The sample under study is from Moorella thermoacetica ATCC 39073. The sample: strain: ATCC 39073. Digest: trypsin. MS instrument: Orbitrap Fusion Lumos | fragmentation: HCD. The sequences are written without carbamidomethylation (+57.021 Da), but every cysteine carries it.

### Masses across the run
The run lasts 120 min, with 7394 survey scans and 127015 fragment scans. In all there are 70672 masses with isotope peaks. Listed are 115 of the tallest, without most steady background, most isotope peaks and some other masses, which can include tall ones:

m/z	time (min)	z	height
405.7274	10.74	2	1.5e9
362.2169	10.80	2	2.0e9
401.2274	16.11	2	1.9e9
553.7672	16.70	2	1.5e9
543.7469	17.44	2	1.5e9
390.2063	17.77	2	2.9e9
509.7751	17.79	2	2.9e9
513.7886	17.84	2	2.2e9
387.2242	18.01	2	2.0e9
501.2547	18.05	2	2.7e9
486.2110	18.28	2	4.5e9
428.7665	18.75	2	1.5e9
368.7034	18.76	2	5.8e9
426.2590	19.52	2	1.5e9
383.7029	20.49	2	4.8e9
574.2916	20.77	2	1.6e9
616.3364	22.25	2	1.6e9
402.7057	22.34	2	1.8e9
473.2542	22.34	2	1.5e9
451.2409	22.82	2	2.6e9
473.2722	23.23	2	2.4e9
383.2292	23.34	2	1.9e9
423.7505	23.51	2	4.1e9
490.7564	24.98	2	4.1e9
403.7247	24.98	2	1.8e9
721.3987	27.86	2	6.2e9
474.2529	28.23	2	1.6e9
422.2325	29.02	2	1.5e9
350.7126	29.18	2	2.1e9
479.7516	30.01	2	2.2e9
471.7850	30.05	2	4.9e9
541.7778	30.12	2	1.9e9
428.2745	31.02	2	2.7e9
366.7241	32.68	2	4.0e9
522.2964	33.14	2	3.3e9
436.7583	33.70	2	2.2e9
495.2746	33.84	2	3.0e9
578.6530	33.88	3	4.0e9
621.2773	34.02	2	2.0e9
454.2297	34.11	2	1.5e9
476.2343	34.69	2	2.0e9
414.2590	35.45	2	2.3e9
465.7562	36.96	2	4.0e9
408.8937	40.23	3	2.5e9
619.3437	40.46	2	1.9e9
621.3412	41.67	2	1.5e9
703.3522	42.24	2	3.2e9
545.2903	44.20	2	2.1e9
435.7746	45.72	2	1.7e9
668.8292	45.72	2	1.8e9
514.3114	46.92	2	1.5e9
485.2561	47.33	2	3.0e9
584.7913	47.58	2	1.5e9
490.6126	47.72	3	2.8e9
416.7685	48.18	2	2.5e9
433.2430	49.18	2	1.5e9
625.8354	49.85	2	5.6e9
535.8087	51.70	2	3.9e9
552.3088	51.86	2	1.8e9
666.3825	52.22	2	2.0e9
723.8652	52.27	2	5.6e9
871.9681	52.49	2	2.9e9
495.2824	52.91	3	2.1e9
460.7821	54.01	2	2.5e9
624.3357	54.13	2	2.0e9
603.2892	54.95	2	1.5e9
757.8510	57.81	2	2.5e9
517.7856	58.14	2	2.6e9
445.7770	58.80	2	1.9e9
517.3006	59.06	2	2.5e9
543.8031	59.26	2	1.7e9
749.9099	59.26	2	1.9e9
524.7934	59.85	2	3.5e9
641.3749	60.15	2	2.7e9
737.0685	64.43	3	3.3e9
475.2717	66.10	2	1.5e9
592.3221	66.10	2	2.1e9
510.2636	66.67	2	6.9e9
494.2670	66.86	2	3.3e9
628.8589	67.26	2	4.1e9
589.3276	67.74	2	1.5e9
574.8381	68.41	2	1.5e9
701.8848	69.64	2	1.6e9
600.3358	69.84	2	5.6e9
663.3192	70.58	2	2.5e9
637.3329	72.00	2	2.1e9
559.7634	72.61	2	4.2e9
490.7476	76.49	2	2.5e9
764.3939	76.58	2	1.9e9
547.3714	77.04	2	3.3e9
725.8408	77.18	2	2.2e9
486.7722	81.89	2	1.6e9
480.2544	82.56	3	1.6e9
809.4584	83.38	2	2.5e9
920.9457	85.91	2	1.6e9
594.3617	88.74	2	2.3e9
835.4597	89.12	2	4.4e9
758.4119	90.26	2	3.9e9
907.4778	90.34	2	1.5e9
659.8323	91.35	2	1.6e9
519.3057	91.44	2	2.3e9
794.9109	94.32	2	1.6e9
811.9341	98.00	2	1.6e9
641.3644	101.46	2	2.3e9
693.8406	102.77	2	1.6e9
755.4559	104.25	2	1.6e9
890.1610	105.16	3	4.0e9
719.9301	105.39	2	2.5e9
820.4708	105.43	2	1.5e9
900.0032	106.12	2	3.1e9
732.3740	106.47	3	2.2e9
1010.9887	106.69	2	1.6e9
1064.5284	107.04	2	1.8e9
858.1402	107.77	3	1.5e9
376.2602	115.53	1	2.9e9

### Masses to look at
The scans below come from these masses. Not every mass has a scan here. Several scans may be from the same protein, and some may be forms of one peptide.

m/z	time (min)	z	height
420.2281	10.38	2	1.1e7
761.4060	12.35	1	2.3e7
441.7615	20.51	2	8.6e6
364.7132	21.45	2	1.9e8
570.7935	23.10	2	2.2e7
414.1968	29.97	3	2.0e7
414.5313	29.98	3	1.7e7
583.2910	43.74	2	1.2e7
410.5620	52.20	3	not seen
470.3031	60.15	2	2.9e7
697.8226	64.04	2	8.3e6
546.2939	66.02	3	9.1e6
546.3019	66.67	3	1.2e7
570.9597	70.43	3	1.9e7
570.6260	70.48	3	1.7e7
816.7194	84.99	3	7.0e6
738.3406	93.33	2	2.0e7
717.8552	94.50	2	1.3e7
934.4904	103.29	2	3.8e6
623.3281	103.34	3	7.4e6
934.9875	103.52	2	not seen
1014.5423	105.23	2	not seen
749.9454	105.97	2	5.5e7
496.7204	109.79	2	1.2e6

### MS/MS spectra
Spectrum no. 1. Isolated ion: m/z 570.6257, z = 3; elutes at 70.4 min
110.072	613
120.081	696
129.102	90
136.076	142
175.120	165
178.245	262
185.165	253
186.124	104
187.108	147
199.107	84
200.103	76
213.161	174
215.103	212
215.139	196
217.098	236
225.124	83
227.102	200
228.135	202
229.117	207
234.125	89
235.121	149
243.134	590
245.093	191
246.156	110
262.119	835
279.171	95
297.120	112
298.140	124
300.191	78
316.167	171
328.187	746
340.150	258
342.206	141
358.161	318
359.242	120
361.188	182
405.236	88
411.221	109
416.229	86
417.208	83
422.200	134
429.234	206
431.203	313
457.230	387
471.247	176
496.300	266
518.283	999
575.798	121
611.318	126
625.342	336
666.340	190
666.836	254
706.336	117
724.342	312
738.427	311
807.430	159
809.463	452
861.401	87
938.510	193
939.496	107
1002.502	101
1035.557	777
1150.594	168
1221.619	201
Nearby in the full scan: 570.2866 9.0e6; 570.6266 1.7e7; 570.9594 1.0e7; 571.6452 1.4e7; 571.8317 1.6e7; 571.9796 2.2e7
Ions assigned: y9++ (518.283), b2 (262.119), y9 (1035.557), imm(F) (120.081), imm(H) (110.072), internal LE (243.134), y7 (809.463), y5 (625.342), b13-NH3++ (724.342), y6 (738.427), y4 (496.300), y12-NH3++ (666.836), internal VQ (228.135), y11 (1221.619), internal PE (227.102), internal LE-CO (215.139), y8 (938.510), b2-NH3 (245.093), y12-H2O++ (666.340), b3 (361.188), y10 (1150.594), y1 (175.120), y11++ (611.318), internal PEA (298.140), y10++ (575.798), y3 (359.242), y2 (246.156), a2 (234.125), y7++ (405.236), internal PE-CO (199.107), internal LE-H2O (225.124), internal QA (200.103)
Suggested sequence: FNVQADPEALEHLAR (prob. 0.99)
From: Replication-associated recombination protein A (Moth_1656, Q2RHY1)

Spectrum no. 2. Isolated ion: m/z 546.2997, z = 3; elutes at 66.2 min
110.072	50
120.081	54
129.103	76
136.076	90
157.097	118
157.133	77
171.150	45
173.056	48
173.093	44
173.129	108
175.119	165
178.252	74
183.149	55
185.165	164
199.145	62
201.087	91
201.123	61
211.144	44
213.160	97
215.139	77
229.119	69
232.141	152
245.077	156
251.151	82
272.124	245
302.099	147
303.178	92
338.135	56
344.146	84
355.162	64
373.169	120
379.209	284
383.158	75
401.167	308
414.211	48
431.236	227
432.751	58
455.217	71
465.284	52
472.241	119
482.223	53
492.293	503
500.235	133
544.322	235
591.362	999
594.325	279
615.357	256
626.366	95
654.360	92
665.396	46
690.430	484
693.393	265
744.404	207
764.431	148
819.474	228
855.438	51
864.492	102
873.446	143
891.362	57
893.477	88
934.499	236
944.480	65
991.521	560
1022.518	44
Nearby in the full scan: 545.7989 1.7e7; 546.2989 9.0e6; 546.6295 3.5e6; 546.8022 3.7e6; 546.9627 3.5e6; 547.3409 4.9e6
Ions assigned: internal AEEA (401.167), b5 (594.325), b6 (693.393), y5 (615.357), y4 (544.322), y3 (431.236), y6 (744.404), y1 (175.119), b7 (764.431), y7 (873.446), y2 (303.178), b8 (893.477), b2 (251.151), y8 (944.480), b4 (465.284), y7-H2O (855.438), imm(H) (110.072), y3-NH3 (414.211), a6 (665.396), b9 (1022.518)
Suggested sequence: HLTLEVAEEAIQQR (prob. 0.90)
From: Replication-associated recombination protein A (Moth_1656, Q2RHY1)

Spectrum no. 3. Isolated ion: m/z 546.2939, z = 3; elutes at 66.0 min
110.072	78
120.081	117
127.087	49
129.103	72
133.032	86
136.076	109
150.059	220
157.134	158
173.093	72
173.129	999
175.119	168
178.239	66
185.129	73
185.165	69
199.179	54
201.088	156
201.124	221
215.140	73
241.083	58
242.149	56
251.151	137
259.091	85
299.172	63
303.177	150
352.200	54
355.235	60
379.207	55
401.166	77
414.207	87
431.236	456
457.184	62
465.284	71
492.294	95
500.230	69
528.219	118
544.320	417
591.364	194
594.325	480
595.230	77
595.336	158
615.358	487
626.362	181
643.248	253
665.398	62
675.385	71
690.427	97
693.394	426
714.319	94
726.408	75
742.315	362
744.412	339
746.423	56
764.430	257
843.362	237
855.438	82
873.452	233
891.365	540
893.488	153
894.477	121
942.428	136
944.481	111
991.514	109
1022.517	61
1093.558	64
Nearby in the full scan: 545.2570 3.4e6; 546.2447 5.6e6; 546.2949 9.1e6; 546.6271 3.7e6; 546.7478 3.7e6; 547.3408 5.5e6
The same precursor as scan 2 and at about the same time. The peaks in common include that scan's b9, y1, y2, y3, y4, y5, y7 and y8.
Ions assigned: y5 (615.358), b5 (594.325), y3 (431.236), b6 (693.394), y4 (544.320), b7 (764.430), y7 (873.452), y1 (175.119), internal AI-CO (157.134), internal AE (201.088), y2 (303.177), b2 (251.151), y8 (944.481), y3-NH3 (414.207), internal EE (259.091), y7-H2O (855.438), imm(H) (110.072), internal AI (185.129), internal LT (215.140), internal AE-CO (173.093), b4 (465.284), b6-H2O (675.385), b10 (1093.558), a6 (665.398), b9 (1022.517), internal EE-H2O (241.083), b7-H2O (746.423), internal IQ (242.149), b3 (352.200)
Suggested sequence: HLTLEVAEEAIQQR (prob. 0.99)
From: Replication-associated recombination protein A (Moth_1656, Q2RHY1)
Looks chimeric with: VGDEVVLFGR, 2+, precursor 545.80. Ions: y3 (379.207), b4 (401.166), y4 (492.294), y5 (591.364), y6 (690.427)

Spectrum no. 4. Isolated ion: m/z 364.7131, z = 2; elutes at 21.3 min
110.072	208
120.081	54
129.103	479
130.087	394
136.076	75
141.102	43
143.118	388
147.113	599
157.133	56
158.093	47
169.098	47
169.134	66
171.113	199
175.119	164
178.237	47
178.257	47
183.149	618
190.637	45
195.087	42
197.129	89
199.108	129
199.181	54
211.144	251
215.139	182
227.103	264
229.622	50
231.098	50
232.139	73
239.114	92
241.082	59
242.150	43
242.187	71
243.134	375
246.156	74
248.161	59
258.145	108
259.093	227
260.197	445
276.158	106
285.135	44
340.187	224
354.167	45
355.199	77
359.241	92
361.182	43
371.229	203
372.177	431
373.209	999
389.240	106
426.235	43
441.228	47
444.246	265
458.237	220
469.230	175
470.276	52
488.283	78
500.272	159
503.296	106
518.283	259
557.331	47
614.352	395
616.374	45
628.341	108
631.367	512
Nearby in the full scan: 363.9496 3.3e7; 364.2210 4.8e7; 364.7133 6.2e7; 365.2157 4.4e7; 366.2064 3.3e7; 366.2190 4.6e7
Ions assigned: a2 (129.103), y4 (458.237), y1 (175.119), y6 (628.341), prec-H2O++ (355.199), y2 (232.139), a3 (242.187), y4++ (229.622), y1-NH3 (158.093), y3 (361.182)
Suggested sequence: VGLPEGR as its M+1 isotope (prob. 0.70) or VGIDPAR as its M+1 isotope (prob. 0.10)
The evidence is split between these peptides.
From: Replication-associated recombination protein A (Moth_1656, Q2RHY1), if the peptide is right

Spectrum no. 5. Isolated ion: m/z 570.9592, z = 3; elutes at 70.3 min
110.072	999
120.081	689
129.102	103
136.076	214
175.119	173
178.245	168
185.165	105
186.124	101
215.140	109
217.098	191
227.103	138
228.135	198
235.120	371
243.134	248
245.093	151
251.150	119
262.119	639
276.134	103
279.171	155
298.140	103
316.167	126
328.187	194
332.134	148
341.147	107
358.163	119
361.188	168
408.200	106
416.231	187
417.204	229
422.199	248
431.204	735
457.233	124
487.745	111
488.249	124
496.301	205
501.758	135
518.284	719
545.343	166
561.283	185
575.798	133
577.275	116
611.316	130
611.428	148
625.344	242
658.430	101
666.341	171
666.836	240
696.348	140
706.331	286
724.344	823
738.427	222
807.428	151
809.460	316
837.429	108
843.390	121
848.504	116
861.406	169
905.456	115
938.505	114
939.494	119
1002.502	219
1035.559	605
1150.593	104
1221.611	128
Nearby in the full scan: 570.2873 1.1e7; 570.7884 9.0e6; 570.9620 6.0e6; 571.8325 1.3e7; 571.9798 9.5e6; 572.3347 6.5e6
Ions assigned: imm(H) (110.072), b13-NH3++ (724.344), y9++ (518.284), imm(F) (120.081), b2 (262.119), y9 (1035.559), y7 (809.460), internal LE (243.134), y5 (625.344), y12-NH3++ (666.836), y6 (738.427), y4 (496.301), internal VQ (228.135), y1 (175.119), y12-H2O++ (666.341), b3 (361.188), b2-NH3 (245.093), internal PE (227.103), y10++ (575.798), y11++ (611.316), internal HL (251.150), y8 (938.505), internal LE-CO (215.140), y10 (1150.593), internal PEA (298.140)
Suggested sequence: FNVQADPEALEHLAR as its M+1 isotope (prob. 0.99)
From: Replication-associated recombination protein A (Moth_1656, Q2RHY1)

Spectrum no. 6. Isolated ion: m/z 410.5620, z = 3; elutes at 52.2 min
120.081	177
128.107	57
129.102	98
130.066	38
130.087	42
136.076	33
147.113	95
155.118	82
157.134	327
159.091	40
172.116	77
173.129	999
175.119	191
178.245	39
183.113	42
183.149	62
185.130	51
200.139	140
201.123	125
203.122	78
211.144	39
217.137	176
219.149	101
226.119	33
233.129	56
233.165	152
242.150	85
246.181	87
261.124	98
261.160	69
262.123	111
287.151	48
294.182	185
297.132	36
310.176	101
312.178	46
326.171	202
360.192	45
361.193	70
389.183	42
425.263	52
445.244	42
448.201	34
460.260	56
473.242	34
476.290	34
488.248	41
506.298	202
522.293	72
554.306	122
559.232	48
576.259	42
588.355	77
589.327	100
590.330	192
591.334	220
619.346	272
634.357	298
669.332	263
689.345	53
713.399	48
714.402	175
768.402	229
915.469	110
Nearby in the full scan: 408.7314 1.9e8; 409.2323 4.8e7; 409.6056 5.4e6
Ions assigned: a2 (173.129), y5 (669.332), y6 (768.402), y1 (175.119), imm(F) (120.081), b2 (201.123), y4 (554.306), y7 (915.469), y3 (425.263), y2 (312.178), b2-H2O (183.113)
Suggested sequence: TVIFVDEIHR as its M+1 isotope (prob. 0.99)
From: Replication-associated recombination protein A (Moth_1656, Q2RHY1)

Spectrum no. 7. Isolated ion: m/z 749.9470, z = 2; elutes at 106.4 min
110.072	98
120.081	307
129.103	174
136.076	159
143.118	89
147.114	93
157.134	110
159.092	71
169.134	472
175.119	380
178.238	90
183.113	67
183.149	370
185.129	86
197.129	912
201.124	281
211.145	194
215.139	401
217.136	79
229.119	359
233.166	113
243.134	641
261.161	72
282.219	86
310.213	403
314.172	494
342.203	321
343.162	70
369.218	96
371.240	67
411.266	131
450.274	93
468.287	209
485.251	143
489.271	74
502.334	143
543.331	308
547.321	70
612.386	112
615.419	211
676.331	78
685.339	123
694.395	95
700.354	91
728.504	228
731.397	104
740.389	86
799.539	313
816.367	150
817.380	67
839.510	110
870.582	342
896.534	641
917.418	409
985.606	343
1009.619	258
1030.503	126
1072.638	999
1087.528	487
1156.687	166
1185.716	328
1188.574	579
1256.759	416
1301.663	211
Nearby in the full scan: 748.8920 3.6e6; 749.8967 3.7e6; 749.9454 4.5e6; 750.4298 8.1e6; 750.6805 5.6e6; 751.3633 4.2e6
Ions assigned: y10 (1072.638), b2 (243.134), b3 (314.172), y12 (1256.759), a2 (215.139), y1 (175.119), y9 (985.606), y8 (870.582), y11 (1185.716), y7 (799.539), y6 (728.504), y5 (615.419), y4 (502.334), b7 (700.354)
Suggested sequence: LEALSDAAILTLLR (prob. 0.99)
From: Replication-associated recombination protein A (Moth_1656, Q2RHY1)
Looks chimeric with: DLLFIGGGIGLAPVR, 2+, precursor 749.44. Ions: b2 (229.119), b3 (342.203), y3 (371.240), b4 (489.271), y6 (612.386), y9 (839.510), y10 (896.534), y11 (1009.619), y12 (1156.687)

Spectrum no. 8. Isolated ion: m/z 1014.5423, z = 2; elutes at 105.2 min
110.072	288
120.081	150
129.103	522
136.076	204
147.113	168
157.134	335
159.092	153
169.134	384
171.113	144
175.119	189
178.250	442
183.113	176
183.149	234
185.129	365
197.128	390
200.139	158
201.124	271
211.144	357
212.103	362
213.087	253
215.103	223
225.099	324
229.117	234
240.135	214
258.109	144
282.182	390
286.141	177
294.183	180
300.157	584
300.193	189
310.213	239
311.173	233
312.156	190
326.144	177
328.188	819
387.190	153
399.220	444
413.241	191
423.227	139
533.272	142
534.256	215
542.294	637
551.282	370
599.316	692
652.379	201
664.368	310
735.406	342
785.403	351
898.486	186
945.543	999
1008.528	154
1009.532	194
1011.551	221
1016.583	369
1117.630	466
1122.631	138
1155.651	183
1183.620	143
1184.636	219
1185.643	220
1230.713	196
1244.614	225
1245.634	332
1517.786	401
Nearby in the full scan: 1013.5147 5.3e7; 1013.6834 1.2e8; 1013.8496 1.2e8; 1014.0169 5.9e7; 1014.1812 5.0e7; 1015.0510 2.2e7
Ions assigned: y7 (599.316), y6 (542.294), y1-H2O (129.103), b2 (185.129), y8 (785.403), a2 (157.134), y10 (1011.551), y9 (898.486), y1 (147.113), imm(W) (159.092)
Suggested sequence: AIESDSLTSIILWGPPGSGK (prob. 0.90)
From: Replication-associated recombination protein A (Moth_1656, Q2RHY1)
Looks chimeric with: VDLALGNDITAPLAIQEFK, 2+, precursor 1014.56. Ions: b2 (215.103), y2 (294.183), b3 (328.188), y3 (423.227), y4 (551.282), y5 (664.368), y6 (735.406), y8 (945.543), y9 (1016.583), y10 (1117.630), y11 (1230.713)

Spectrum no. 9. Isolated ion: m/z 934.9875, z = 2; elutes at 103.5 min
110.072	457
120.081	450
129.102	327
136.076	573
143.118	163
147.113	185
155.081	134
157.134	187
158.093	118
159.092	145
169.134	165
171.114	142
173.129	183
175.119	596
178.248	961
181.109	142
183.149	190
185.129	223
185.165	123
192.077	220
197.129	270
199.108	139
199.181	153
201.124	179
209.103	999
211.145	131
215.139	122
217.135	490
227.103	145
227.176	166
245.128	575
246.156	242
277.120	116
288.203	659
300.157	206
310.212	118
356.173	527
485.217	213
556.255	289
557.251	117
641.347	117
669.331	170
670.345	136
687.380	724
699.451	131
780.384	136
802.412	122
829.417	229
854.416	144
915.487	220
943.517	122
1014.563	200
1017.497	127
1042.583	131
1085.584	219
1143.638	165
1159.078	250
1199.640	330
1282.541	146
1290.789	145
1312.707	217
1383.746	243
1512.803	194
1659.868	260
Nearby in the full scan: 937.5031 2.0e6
Ions assigned: b2 (209.103), y6 (687.380), y2 (288.203), y1 (175.119), b3 (356.173), imm(H) (110.072), imm(F) (120.081), y11 (1199.640), b5 (556.255), y15 (1659.868), y13 (1383.746), internal AL (185.129), y8 (915.487), y10 (1085.584), y12 (1312.707), b4 (485.217), y9 (1014.563), y14 (1512.803), internal AL-CO (157.134), b6 (669.331), internal AV-CO (143.118), b8 (854.416), a2 (181.109), internal AV (171.114), y6-NH3 (670.345), y7 (802.412), y1-NH3 (158.093), internal FE (277.120)
Suggested sequence: AHFEALNAVLDGINDIR as its M+1 isotope (prob. 0.99)
From: Replication-associated recombination protein A (Moth_1656, Q2RHY1)

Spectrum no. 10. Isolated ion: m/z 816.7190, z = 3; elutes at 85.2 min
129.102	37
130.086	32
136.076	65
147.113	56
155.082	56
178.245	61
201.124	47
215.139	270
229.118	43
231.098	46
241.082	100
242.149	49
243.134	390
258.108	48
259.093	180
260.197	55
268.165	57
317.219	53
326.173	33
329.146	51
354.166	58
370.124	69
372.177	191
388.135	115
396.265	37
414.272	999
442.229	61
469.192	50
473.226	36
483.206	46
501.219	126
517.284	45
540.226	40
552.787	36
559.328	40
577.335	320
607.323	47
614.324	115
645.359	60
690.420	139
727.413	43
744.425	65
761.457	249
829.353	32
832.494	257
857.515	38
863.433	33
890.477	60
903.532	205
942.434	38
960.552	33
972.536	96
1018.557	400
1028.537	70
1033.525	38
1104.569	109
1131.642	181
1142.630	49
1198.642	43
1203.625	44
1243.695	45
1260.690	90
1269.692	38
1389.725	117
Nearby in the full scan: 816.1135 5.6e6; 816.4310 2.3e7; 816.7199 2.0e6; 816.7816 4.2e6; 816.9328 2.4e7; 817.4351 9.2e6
Ions assigned: y5 (614.324), imm(Y) (136.076), y7 (890.477), y6 (727.413)
Suggested sequence: YPHDYPGGWVEQQYLPDNLR as its M+1 isotope (prob. 0.60)
From: Replication-associated recombination protein A (Moth_1656, Q2RHY1), if the peptide is right

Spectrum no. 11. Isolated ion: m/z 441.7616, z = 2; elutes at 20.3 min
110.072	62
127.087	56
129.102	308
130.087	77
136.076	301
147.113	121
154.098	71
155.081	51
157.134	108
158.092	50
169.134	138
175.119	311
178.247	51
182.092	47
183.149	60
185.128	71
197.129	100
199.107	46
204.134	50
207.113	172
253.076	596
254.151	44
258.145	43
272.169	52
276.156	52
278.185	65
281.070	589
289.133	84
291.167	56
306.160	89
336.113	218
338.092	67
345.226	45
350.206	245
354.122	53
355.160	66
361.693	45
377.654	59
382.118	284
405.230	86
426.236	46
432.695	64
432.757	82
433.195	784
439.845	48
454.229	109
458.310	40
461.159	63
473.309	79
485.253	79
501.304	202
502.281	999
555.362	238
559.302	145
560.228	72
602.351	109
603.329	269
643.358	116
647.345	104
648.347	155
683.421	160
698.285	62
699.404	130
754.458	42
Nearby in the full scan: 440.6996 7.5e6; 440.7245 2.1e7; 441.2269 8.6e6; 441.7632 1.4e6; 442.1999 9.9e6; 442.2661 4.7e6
Ions assigned: y1 (175.119), y5 (555.362), y7 (683.421), prec-H2O++ (432.757), y5++ (278.185), y1-NH3 (158.092), b2-H2O (182.092), y3 (345.226), y8 (754.458), y4 (458.310)
Suggested sequence: QAGAPLAVR (prob. 0.90)
From: Replication-associated recombination protein A (Moth_1656, Q2RHY1)

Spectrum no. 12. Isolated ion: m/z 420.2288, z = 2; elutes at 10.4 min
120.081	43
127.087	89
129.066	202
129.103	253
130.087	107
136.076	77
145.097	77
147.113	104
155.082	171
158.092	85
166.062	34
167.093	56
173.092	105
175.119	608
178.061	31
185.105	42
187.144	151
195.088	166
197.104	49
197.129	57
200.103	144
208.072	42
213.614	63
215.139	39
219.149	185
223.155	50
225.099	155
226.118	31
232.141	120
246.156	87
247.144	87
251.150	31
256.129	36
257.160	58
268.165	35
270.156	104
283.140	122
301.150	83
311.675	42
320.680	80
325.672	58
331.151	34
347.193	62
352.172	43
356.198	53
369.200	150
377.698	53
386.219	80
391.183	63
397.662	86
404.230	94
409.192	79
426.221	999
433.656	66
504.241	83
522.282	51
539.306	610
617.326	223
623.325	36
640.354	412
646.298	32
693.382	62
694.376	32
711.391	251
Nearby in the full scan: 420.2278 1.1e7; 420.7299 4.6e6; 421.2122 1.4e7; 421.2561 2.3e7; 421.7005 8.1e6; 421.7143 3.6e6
Ions assigned: y4 (426.221), y5 (539.306), y1 (175.119), y6 (640.354), y7 (711.391), b2 (129.066), internal AT-H2O (155.082), internal GH (195.088), internal TL-CO (187.144), y3 (369.200), b3 (200.103), b4-H2O (283.140), y2 (232.141), internal AT (173.092), y5++ (270.156), y1-NH3 (158.092), b4 (301.150), y6++ (320.680), y4-NH3 (409.192), internal AT-CO (145.097), y4++ (213.614), y7-H2O (693.382), y7-H2O++ (347.193), internal TL-H2O (197.129), internal GH-CO (167.093), y7++ (356.198), y5-NH3 (522.282), y3-NH3 (352.172), y6-H2O++ (311.675), internal TL (215.139), y6-NH3 (623.325)
Suggested sequence: GAATLGHGR (prob. 0.99)
From: Replication-associated recombination protein A (Moth_1656, Q2RHY1)

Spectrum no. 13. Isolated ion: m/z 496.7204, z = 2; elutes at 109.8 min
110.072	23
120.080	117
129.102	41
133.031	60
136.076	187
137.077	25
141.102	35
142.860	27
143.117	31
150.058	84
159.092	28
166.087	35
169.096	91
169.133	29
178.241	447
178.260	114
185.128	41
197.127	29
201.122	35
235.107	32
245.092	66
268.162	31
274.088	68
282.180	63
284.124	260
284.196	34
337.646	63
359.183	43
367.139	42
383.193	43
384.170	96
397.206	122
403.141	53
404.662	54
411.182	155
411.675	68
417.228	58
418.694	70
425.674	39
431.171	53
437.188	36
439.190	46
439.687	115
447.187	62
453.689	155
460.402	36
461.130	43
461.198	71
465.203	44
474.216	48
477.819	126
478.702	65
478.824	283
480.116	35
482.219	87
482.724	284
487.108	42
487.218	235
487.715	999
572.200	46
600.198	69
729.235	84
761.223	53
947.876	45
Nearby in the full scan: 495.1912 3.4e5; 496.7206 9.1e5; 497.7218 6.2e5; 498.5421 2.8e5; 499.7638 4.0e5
Ions assigned: none made
Suggested sequence: no peptide assigned

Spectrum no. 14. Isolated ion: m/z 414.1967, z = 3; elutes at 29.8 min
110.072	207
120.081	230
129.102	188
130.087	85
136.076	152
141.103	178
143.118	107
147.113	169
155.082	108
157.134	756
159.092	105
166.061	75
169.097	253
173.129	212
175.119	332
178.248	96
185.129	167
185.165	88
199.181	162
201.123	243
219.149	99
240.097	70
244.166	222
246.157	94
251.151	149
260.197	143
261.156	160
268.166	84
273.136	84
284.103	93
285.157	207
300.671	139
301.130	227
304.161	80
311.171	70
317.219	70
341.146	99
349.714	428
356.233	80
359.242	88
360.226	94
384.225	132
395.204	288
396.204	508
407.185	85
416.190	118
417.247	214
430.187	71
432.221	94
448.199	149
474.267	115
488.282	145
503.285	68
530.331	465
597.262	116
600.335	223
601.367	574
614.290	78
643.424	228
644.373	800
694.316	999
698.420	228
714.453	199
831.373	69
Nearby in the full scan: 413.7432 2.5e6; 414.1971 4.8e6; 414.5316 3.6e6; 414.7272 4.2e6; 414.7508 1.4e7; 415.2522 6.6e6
Ions assigned: y6 (694.316), y1 (175.119), y3 (395.204), imm(F) (120.081), imm(H) (110.072), imm(Y) (136.076), internal FYH (448.199), y7++ (416.190), y5 (597.262), a2 (219.149), y7-H2O++ (407.185), y7 (831.373)
Suggested sequence: VFYHPSDYGR (prob. 0.99)
From: Replication-associated recombination protein A (Moth_1656, Q2RHY1)
Looks chimeric with: AIGLNVGGK, 2+, precursor 414.75. Ions: y1 (147.113), b2 (185.129), y3 (261.156), y4 (360.226), y5 (474.267), y7 (644.373)

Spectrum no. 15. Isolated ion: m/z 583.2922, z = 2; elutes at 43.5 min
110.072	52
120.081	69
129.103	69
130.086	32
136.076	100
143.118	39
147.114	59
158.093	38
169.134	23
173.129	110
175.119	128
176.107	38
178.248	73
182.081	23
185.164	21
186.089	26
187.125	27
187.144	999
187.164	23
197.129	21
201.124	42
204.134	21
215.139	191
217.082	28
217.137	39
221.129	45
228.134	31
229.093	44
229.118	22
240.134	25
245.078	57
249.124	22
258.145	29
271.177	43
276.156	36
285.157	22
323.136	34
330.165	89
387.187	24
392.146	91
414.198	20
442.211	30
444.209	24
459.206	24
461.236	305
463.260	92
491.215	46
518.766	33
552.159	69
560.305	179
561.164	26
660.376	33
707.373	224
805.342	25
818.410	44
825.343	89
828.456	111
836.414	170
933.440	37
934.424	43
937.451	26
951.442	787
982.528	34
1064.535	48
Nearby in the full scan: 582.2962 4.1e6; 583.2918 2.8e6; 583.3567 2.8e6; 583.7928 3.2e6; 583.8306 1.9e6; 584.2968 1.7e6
Ions assigned: a2 (187.144), y8 (951.442), y4 (461.236), y6 (707.373), b2 (215.139), y5 (560.305), y7 (836.414), internal DEF (392.146), b3 (330.165), imm(F) (120.081), y1-H2O (129.103), y1 (147.114), internal DE (245.078), y9 (1064.535), internal DEFV (491.215), y7-H2O (818.410), y8-NH3 (934.424), internal LD-CO (201.124), internal GQ-CO (158.093), y8-H2O (933.440), y2 (276.156), y1-NH3 (130.086), y2-H2O (258.145), internal DE-CO (217.082), internal GQ (186.089), y3-NH3 (387.187), y4-NH3 (444.209), b4 (459.206), internal VGQ (285.157), internal LD (229.118), b2-H2O (197.129), internal VGQE (414.198)
Suggested sequence: TLDEFVGQEK (prob. 0.99)
From: Replication-associated recombination protein A (Moth_1656, Q2RHY1)

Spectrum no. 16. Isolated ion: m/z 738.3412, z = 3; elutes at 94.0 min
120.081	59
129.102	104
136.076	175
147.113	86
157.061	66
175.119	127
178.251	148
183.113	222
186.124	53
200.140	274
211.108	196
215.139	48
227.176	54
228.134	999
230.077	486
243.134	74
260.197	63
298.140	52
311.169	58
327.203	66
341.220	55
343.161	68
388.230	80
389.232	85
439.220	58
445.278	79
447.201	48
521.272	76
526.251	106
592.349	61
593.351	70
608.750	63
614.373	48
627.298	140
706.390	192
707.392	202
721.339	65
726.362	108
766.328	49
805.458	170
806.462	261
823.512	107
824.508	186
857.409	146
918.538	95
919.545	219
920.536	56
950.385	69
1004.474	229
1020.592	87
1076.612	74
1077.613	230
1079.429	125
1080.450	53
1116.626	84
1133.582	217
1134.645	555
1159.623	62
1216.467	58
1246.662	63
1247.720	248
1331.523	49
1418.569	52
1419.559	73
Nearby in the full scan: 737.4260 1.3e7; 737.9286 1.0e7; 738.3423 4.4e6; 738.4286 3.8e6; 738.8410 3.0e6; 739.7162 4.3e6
Ions assigned: none made
Suggested sequence: no confident match
Part of the spectrum fits: LNLGGTLVNFNALK, 2+, precursor 737.43. Ions: y1 (147.113), b2 (228.134), y2 (260.197), b3 (341.220), y4 (445.278), y5 (592.349), y6 (706.390), y7 (805.458), y8 (918.538), y10 (1076.612)

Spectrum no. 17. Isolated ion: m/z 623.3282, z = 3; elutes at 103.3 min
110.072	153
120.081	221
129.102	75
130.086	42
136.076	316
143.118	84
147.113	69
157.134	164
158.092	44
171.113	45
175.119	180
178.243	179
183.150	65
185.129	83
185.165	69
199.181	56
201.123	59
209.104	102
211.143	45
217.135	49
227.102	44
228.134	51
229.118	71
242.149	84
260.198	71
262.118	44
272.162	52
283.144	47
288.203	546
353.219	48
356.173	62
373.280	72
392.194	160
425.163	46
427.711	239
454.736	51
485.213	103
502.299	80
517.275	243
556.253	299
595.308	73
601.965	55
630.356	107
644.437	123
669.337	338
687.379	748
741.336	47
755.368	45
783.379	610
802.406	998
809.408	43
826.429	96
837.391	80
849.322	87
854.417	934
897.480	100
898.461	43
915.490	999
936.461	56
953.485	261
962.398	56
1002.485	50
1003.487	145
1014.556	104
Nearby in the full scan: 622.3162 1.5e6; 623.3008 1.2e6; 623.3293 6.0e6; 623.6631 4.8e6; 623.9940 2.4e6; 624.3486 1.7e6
Ions assigned: y8 (915.490), y7 (802.406), b8 (854.417), y6 (687.379), b7 (783.379), y2 (288.203), b6 (669.337), b5 (556.253), b9 (953.485), y4 (517.275), b8++ (427.711), imm(F) (120.081), y1 (175.119), internal AL-CO (157.134), b7++ (392.194), imm(H) (110.072), y5 (630.356), y9 (1014.556), b4 (485.213), b2 (209.104), y8-H2O (897.480), internal AV-CO (143.118), internal AL (185.129), b8-NH3 (837.391), internal LD (229.118), b3 (356.173), internal LD-CO (201.123), b9-NH3 (936.461), internal LN (228.134), internal AV (171.113), y1-NH3 (158.092), y8-NH3 (898.461)
Suggested sequence: AHFEALNAVLDGINDIR (prob. 0.99)
From: Replication-associated recombination protein A (Moth_1656, Q2RHY1)

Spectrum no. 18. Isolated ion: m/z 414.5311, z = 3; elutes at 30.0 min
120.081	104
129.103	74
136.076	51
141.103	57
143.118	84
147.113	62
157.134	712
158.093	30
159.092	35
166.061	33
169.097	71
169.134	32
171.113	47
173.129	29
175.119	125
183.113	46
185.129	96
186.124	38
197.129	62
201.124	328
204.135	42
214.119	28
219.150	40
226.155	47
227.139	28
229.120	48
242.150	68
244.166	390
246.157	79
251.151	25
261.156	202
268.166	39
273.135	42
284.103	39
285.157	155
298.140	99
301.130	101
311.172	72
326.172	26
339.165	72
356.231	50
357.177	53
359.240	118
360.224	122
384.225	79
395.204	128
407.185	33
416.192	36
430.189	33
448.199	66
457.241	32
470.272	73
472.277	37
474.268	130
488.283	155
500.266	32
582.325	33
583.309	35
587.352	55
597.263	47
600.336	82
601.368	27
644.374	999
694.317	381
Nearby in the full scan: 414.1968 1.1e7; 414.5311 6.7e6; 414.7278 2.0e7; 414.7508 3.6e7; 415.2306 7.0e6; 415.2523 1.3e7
Ions assigned: y6 (694.317), y3 (395.204), y1 (175.119), imm(F) (120.081), b6-H2O++ (357.177), imm(Y) (136.076), y5 (597.263), a2 (219.150), y7++ (416.192), y7-H2O++ (407.185), y1-NH3 (158.093)
Suggested sequence: VFYHPSDYGR as its M+1 isotope (prob. 0.99)
From: Replication-associated recombination protein A (Moth_1656, Q2RHY1)

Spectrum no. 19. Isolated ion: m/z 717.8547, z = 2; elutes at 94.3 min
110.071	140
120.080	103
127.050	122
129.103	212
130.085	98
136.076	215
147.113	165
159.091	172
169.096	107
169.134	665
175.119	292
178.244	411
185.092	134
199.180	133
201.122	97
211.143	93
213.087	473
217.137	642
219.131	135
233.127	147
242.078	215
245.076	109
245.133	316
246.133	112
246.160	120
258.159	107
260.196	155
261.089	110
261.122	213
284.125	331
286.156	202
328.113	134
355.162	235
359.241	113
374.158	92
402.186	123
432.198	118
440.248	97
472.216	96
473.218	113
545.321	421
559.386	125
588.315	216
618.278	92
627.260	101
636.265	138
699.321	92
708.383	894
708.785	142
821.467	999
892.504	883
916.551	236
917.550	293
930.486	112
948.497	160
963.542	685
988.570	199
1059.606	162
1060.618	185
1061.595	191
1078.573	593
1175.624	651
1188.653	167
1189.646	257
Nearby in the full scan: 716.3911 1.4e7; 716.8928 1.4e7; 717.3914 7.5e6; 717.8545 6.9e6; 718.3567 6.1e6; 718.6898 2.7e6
Ions assigned: y6 (821.467), y5 (708.383), y7 (892.504), y8 (963.542), y10 (1175.624), y9 (1078.573), internal DP (213.087), y4 (545.321), internal PDA (284.125), y1 (175.119), internal PDAA (355.162), y10++ (588.315), b3-H2O (242.078), imm(Y) (136.076), imm(W) (159.091), internal DP-CO (185.092), internal DPD (328.113), b2-H2O (127.050), y2 (246.160), y3 (359.241)
Suggested sequence: GSDPDAALYWLAR (prob. 0.99)
From: Replication-associated recombination protein A (Moth_1656, Q2RHY1)

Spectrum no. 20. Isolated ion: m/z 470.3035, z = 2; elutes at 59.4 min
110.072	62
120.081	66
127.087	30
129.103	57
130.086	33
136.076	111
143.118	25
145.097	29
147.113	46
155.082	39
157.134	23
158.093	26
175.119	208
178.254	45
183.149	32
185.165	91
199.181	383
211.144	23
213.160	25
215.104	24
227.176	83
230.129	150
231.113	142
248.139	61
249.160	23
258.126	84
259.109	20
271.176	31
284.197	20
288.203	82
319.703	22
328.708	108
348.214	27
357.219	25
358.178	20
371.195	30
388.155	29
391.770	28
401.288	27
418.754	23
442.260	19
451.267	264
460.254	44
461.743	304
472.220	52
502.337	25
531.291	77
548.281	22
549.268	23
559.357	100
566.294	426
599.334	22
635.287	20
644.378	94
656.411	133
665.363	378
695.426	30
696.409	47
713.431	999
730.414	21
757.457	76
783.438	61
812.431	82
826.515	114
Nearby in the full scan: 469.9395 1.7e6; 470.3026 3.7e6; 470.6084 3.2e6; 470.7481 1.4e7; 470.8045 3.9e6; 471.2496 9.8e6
Ions assigned: y7 (713.431), a2 (199.181), y1 (175.119), y6 (656.411), y8 (826.515), y6++ (328.708), y5 (559.357), b2 (227.176), y2 (288.203), y7-NH3 (696.409), internal GP (155.082), y2-NH3 (271.176), internal GP-CO (127.087), y7-H2O (695.426), y7-H2O++ (348.214), y3 (401.288), y1-NH3 (158.093), y4 (502.337), y7++ (357.219), y6-H2O++ (319.703), b3 (284.197)
Suggested sequence: IIGPGTLLR (prob. 0.99)
From: Replication-associated recombination protein A (Moth_1656, Q2RHY1)
Looks chimeric with: VLTTTHLLAGLDR, 3+, precursor 470.61. Ions: b2 (213.160), y4 (460.254), y5 (531.291), y6 (644.378), y7 (757.457)

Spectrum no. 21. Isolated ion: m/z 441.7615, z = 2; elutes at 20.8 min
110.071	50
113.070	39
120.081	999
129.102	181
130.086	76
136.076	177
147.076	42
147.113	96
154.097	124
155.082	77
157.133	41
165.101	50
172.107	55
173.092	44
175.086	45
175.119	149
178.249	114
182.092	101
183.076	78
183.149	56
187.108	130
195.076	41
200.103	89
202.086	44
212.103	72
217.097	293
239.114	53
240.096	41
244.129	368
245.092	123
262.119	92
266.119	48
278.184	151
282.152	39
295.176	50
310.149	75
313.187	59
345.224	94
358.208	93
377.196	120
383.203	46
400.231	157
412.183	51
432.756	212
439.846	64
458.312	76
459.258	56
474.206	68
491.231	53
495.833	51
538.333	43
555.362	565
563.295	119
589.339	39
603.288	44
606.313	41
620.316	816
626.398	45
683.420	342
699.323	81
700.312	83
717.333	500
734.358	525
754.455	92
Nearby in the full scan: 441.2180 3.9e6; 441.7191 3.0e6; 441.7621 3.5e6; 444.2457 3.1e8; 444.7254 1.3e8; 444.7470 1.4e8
The same precursor as scan 11 and at about the same time. Recurring here: scan 11's y1, y3, y4, y5, y5++, y7 and y8.
Ions assigned: y5 (555.362), y7 (683.420), prec-H2O++ (432.756), y5++ (278.184), y1 (175.119), b2-H2O (182.092), y3 (345.224), y8 (754.455), b2 (200.103), b2-NH3 (183.076), y4 (458.312), b4-H2O (310.149), a2 (172.107), b3-H2O (239.114), y6 (626.398), y5-NH3 (538.333), b3-NH3 (240.096)
Suggested sequence: QAGAPLAVR (prob. 0.99)
From: Replication-associated recombination protein A (Moth_1656, Q2RHY1)

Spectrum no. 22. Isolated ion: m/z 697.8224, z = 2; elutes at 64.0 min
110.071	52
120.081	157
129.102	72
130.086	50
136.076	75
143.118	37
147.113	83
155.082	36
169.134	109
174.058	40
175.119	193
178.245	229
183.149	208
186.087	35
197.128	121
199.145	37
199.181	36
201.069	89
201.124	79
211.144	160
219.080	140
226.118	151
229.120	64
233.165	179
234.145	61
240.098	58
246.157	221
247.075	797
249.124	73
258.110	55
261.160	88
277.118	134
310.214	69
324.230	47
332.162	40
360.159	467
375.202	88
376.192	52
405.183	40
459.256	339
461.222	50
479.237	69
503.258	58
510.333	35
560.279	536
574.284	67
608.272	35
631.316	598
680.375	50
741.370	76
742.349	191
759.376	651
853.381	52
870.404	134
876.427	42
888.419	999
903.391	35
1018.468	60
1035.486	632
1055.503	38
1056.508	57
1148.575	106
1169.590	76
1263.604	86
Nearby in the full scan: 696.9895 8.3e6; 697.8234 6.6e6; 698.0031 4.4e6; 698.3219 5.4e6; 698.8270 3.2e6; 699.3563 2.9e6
Ions assigned: y8 (888.419), b2 (247.075), y7 (759.376), y9 (1035.486), y6 (631.316), y5 (560.279), b3 (360.159), y2 (246.157), y1 (175.119), y7-NH3 (742.349), internal LF-CO (233.165), imm(F) (120.081), a2 (219.080), internal FE (277.118), y8-H2O (870.404), y10 (1148.575), internal LF (261.160), y3 (375.202), y11 (1263.604), internal DL-CO (201.124), y7-H2O (741.370), internal FE-CO (249.124), internal DL (229.120), y9-NH3 (1018.468), internal EQ-H2O (240.098), y4 (503.258), internal EQ (258.110), a3 (332.162), internal GQ (186.087)
Suggested sequence: MDLFEQAGQEAR (prob. 0.99)
From: Replication-associated recombination protein A (Moth_1656, Q2RHY1)

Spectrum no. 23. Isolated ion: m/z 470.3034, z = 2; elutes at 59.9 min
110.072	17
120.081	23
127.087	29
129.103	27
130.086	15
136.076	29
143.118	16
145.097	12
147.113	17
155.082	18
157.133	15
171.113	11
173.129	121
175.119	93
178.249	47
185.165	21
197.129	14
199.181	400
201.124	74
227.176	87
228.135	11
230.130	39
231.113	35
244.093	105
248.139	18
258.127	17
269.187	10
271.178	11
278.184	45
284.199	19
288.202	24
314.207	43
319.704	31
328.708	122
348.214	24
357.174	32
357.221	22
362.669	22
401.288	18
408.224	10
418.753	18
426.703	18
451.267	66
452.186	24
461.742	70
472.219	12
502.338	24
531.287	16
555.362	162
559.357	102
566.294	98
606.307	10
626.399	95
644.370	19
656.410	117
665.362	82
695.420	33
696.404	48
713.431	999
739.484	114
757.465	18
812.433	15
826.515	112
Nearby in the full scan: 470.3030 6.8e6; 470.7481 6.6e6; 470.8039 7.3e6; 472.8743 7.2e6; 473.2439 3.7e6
Same precursor as scan 20 and at about the same time. Shared peaks include scan 20's y3, y4, y5, y6, y6++, y7, y7++ and y8.
Ions assigned: y7 (713.431), a2 (199.181), y6++ (328.708), y6 (656.410), y8 (826.515), y5 (559.357), y1 (175.119), b2 (227.176), y7-NH3 (696.404), y7-H2O (695.420), y6-H2O++ (319.704), internal GP-CO (127.087), y7-H2O++ (348.214), y2 (288.202), y4 (502.338), y7++ (357.221), b3 (284.199), y3 (401.288), internal GP (155.082), internal IG-CO (143.118), internal IG (171.113), y2-NH3 (271.178)
Suggested sequence: IIGPGTLLR (prob. 0.99)
From: Replication-associated recombination protein A (Moth_1656, Q2RHY1)
Looks chimeric with: QFVDYLR, 2+, precursor 470.75. Ions: y3 (451.267), y4 (566.294), y5 (665.362), y6 (812.433)

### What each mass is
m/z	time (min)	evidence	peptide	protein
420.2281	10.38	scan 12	GAATLGHGR	Replication-associated recombination protein A (Q2RHY1)
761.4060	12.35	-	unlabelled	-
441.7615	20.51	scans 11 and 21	QAGAPLAVR	Replication-associated recombination protein A (Q2RHY1)
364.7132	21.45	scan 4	VGLPEGR as its M+1 isotope (uncertain)	Replication-associated recombination protein A (Q2RHY1), if the peptide is right
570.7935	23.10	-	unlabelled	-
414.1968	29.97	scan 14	VFYHPSDYGR	Replication-associated recombination protein A (Q2RHY1)
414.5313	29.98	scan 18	VFYHPSDYGR as its M+1 isotope	Replication-associated recombination protein A (Q2RHY1)
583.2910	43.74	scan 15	TLDEFVGQEK	Replication-associated recombination protein A (Q2RHY1)
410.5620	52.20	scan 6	TVIFVDEIHR as its M+1 isotope	Replication-associated recombination protein A (Q2RHY1)
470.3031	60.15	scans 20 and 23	IIGPGTLLR	Replication-associated recombination protein A (Q2RHY1)
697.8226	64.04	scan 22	MDLFEQAGQEAR	Replication-associated recombination protein A (Q2RHY1)
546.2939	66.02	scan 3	HLTLEVAEEAIQQR	Replication-associated recombination protein A (Q2RHY1)
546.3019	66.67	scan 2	HLTLEVAEEAIQQR	Replication-associated recombination protein A (Q2RHY1)
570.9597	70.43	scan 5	FNVQADPEALEHLAR as its M+1 isotope	Replication-associated recombination protein A (Q2RHY1)
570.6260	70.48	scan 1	FNVQADPEALEHLAR	Replication-associated recombination protein A (Q2RHY1)
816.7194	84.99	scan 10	YPHDYPGGWVEQQYLPDNLR as its M+1 isotope (uncertain)	Replication-associated recombination protein A (Q2RHY1), if the peptide is right
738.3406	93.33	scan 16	unlabelled	-
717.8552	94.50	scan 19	GSDPDAALYWLAR	Replication-associated recombination protein A (Q2RHY1)
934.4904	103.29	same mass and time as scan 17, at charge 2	AHFEALNAVLDGINDIR	Replication-associated recombination protein A (Q2RHY1)
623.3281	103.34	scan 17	AHFEALNAVLDGINDIR	Replication-associated recombination protein A (Q2RHY1)
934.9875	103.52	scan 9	AHFEALNAVLDGINDIR as its M+1 isotope	Replication-associated recombination protein A (Q2RHY1)
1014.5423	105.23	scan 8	AIESDSLTSIILWGPPGSGK	Replication-associated recombination protein A (Q2RHY1)
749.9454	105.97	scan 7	LEALSDAAILTLLR	Replication-associated recombination protein A (Q2RHY1)
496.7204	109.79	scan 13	unlabelled	-

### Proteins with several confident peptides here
- Scans 1, 2, 3, 5, 6, 7, 8, 9, 11, 12, 14, 15, 17, 18, 19, 20, 21, 22 and 23: 13 peptides of Replication-associated recombination protein A (Moth_1656, Q2RHY1). These scans cover residues 1-21, 26-44, 46-65, 78-94, 111-120, 165-178, 191-205, 234-247, 271-283, 382-390 and 416-425 of its 441 residues. Scans 4 and 10 may belong here too.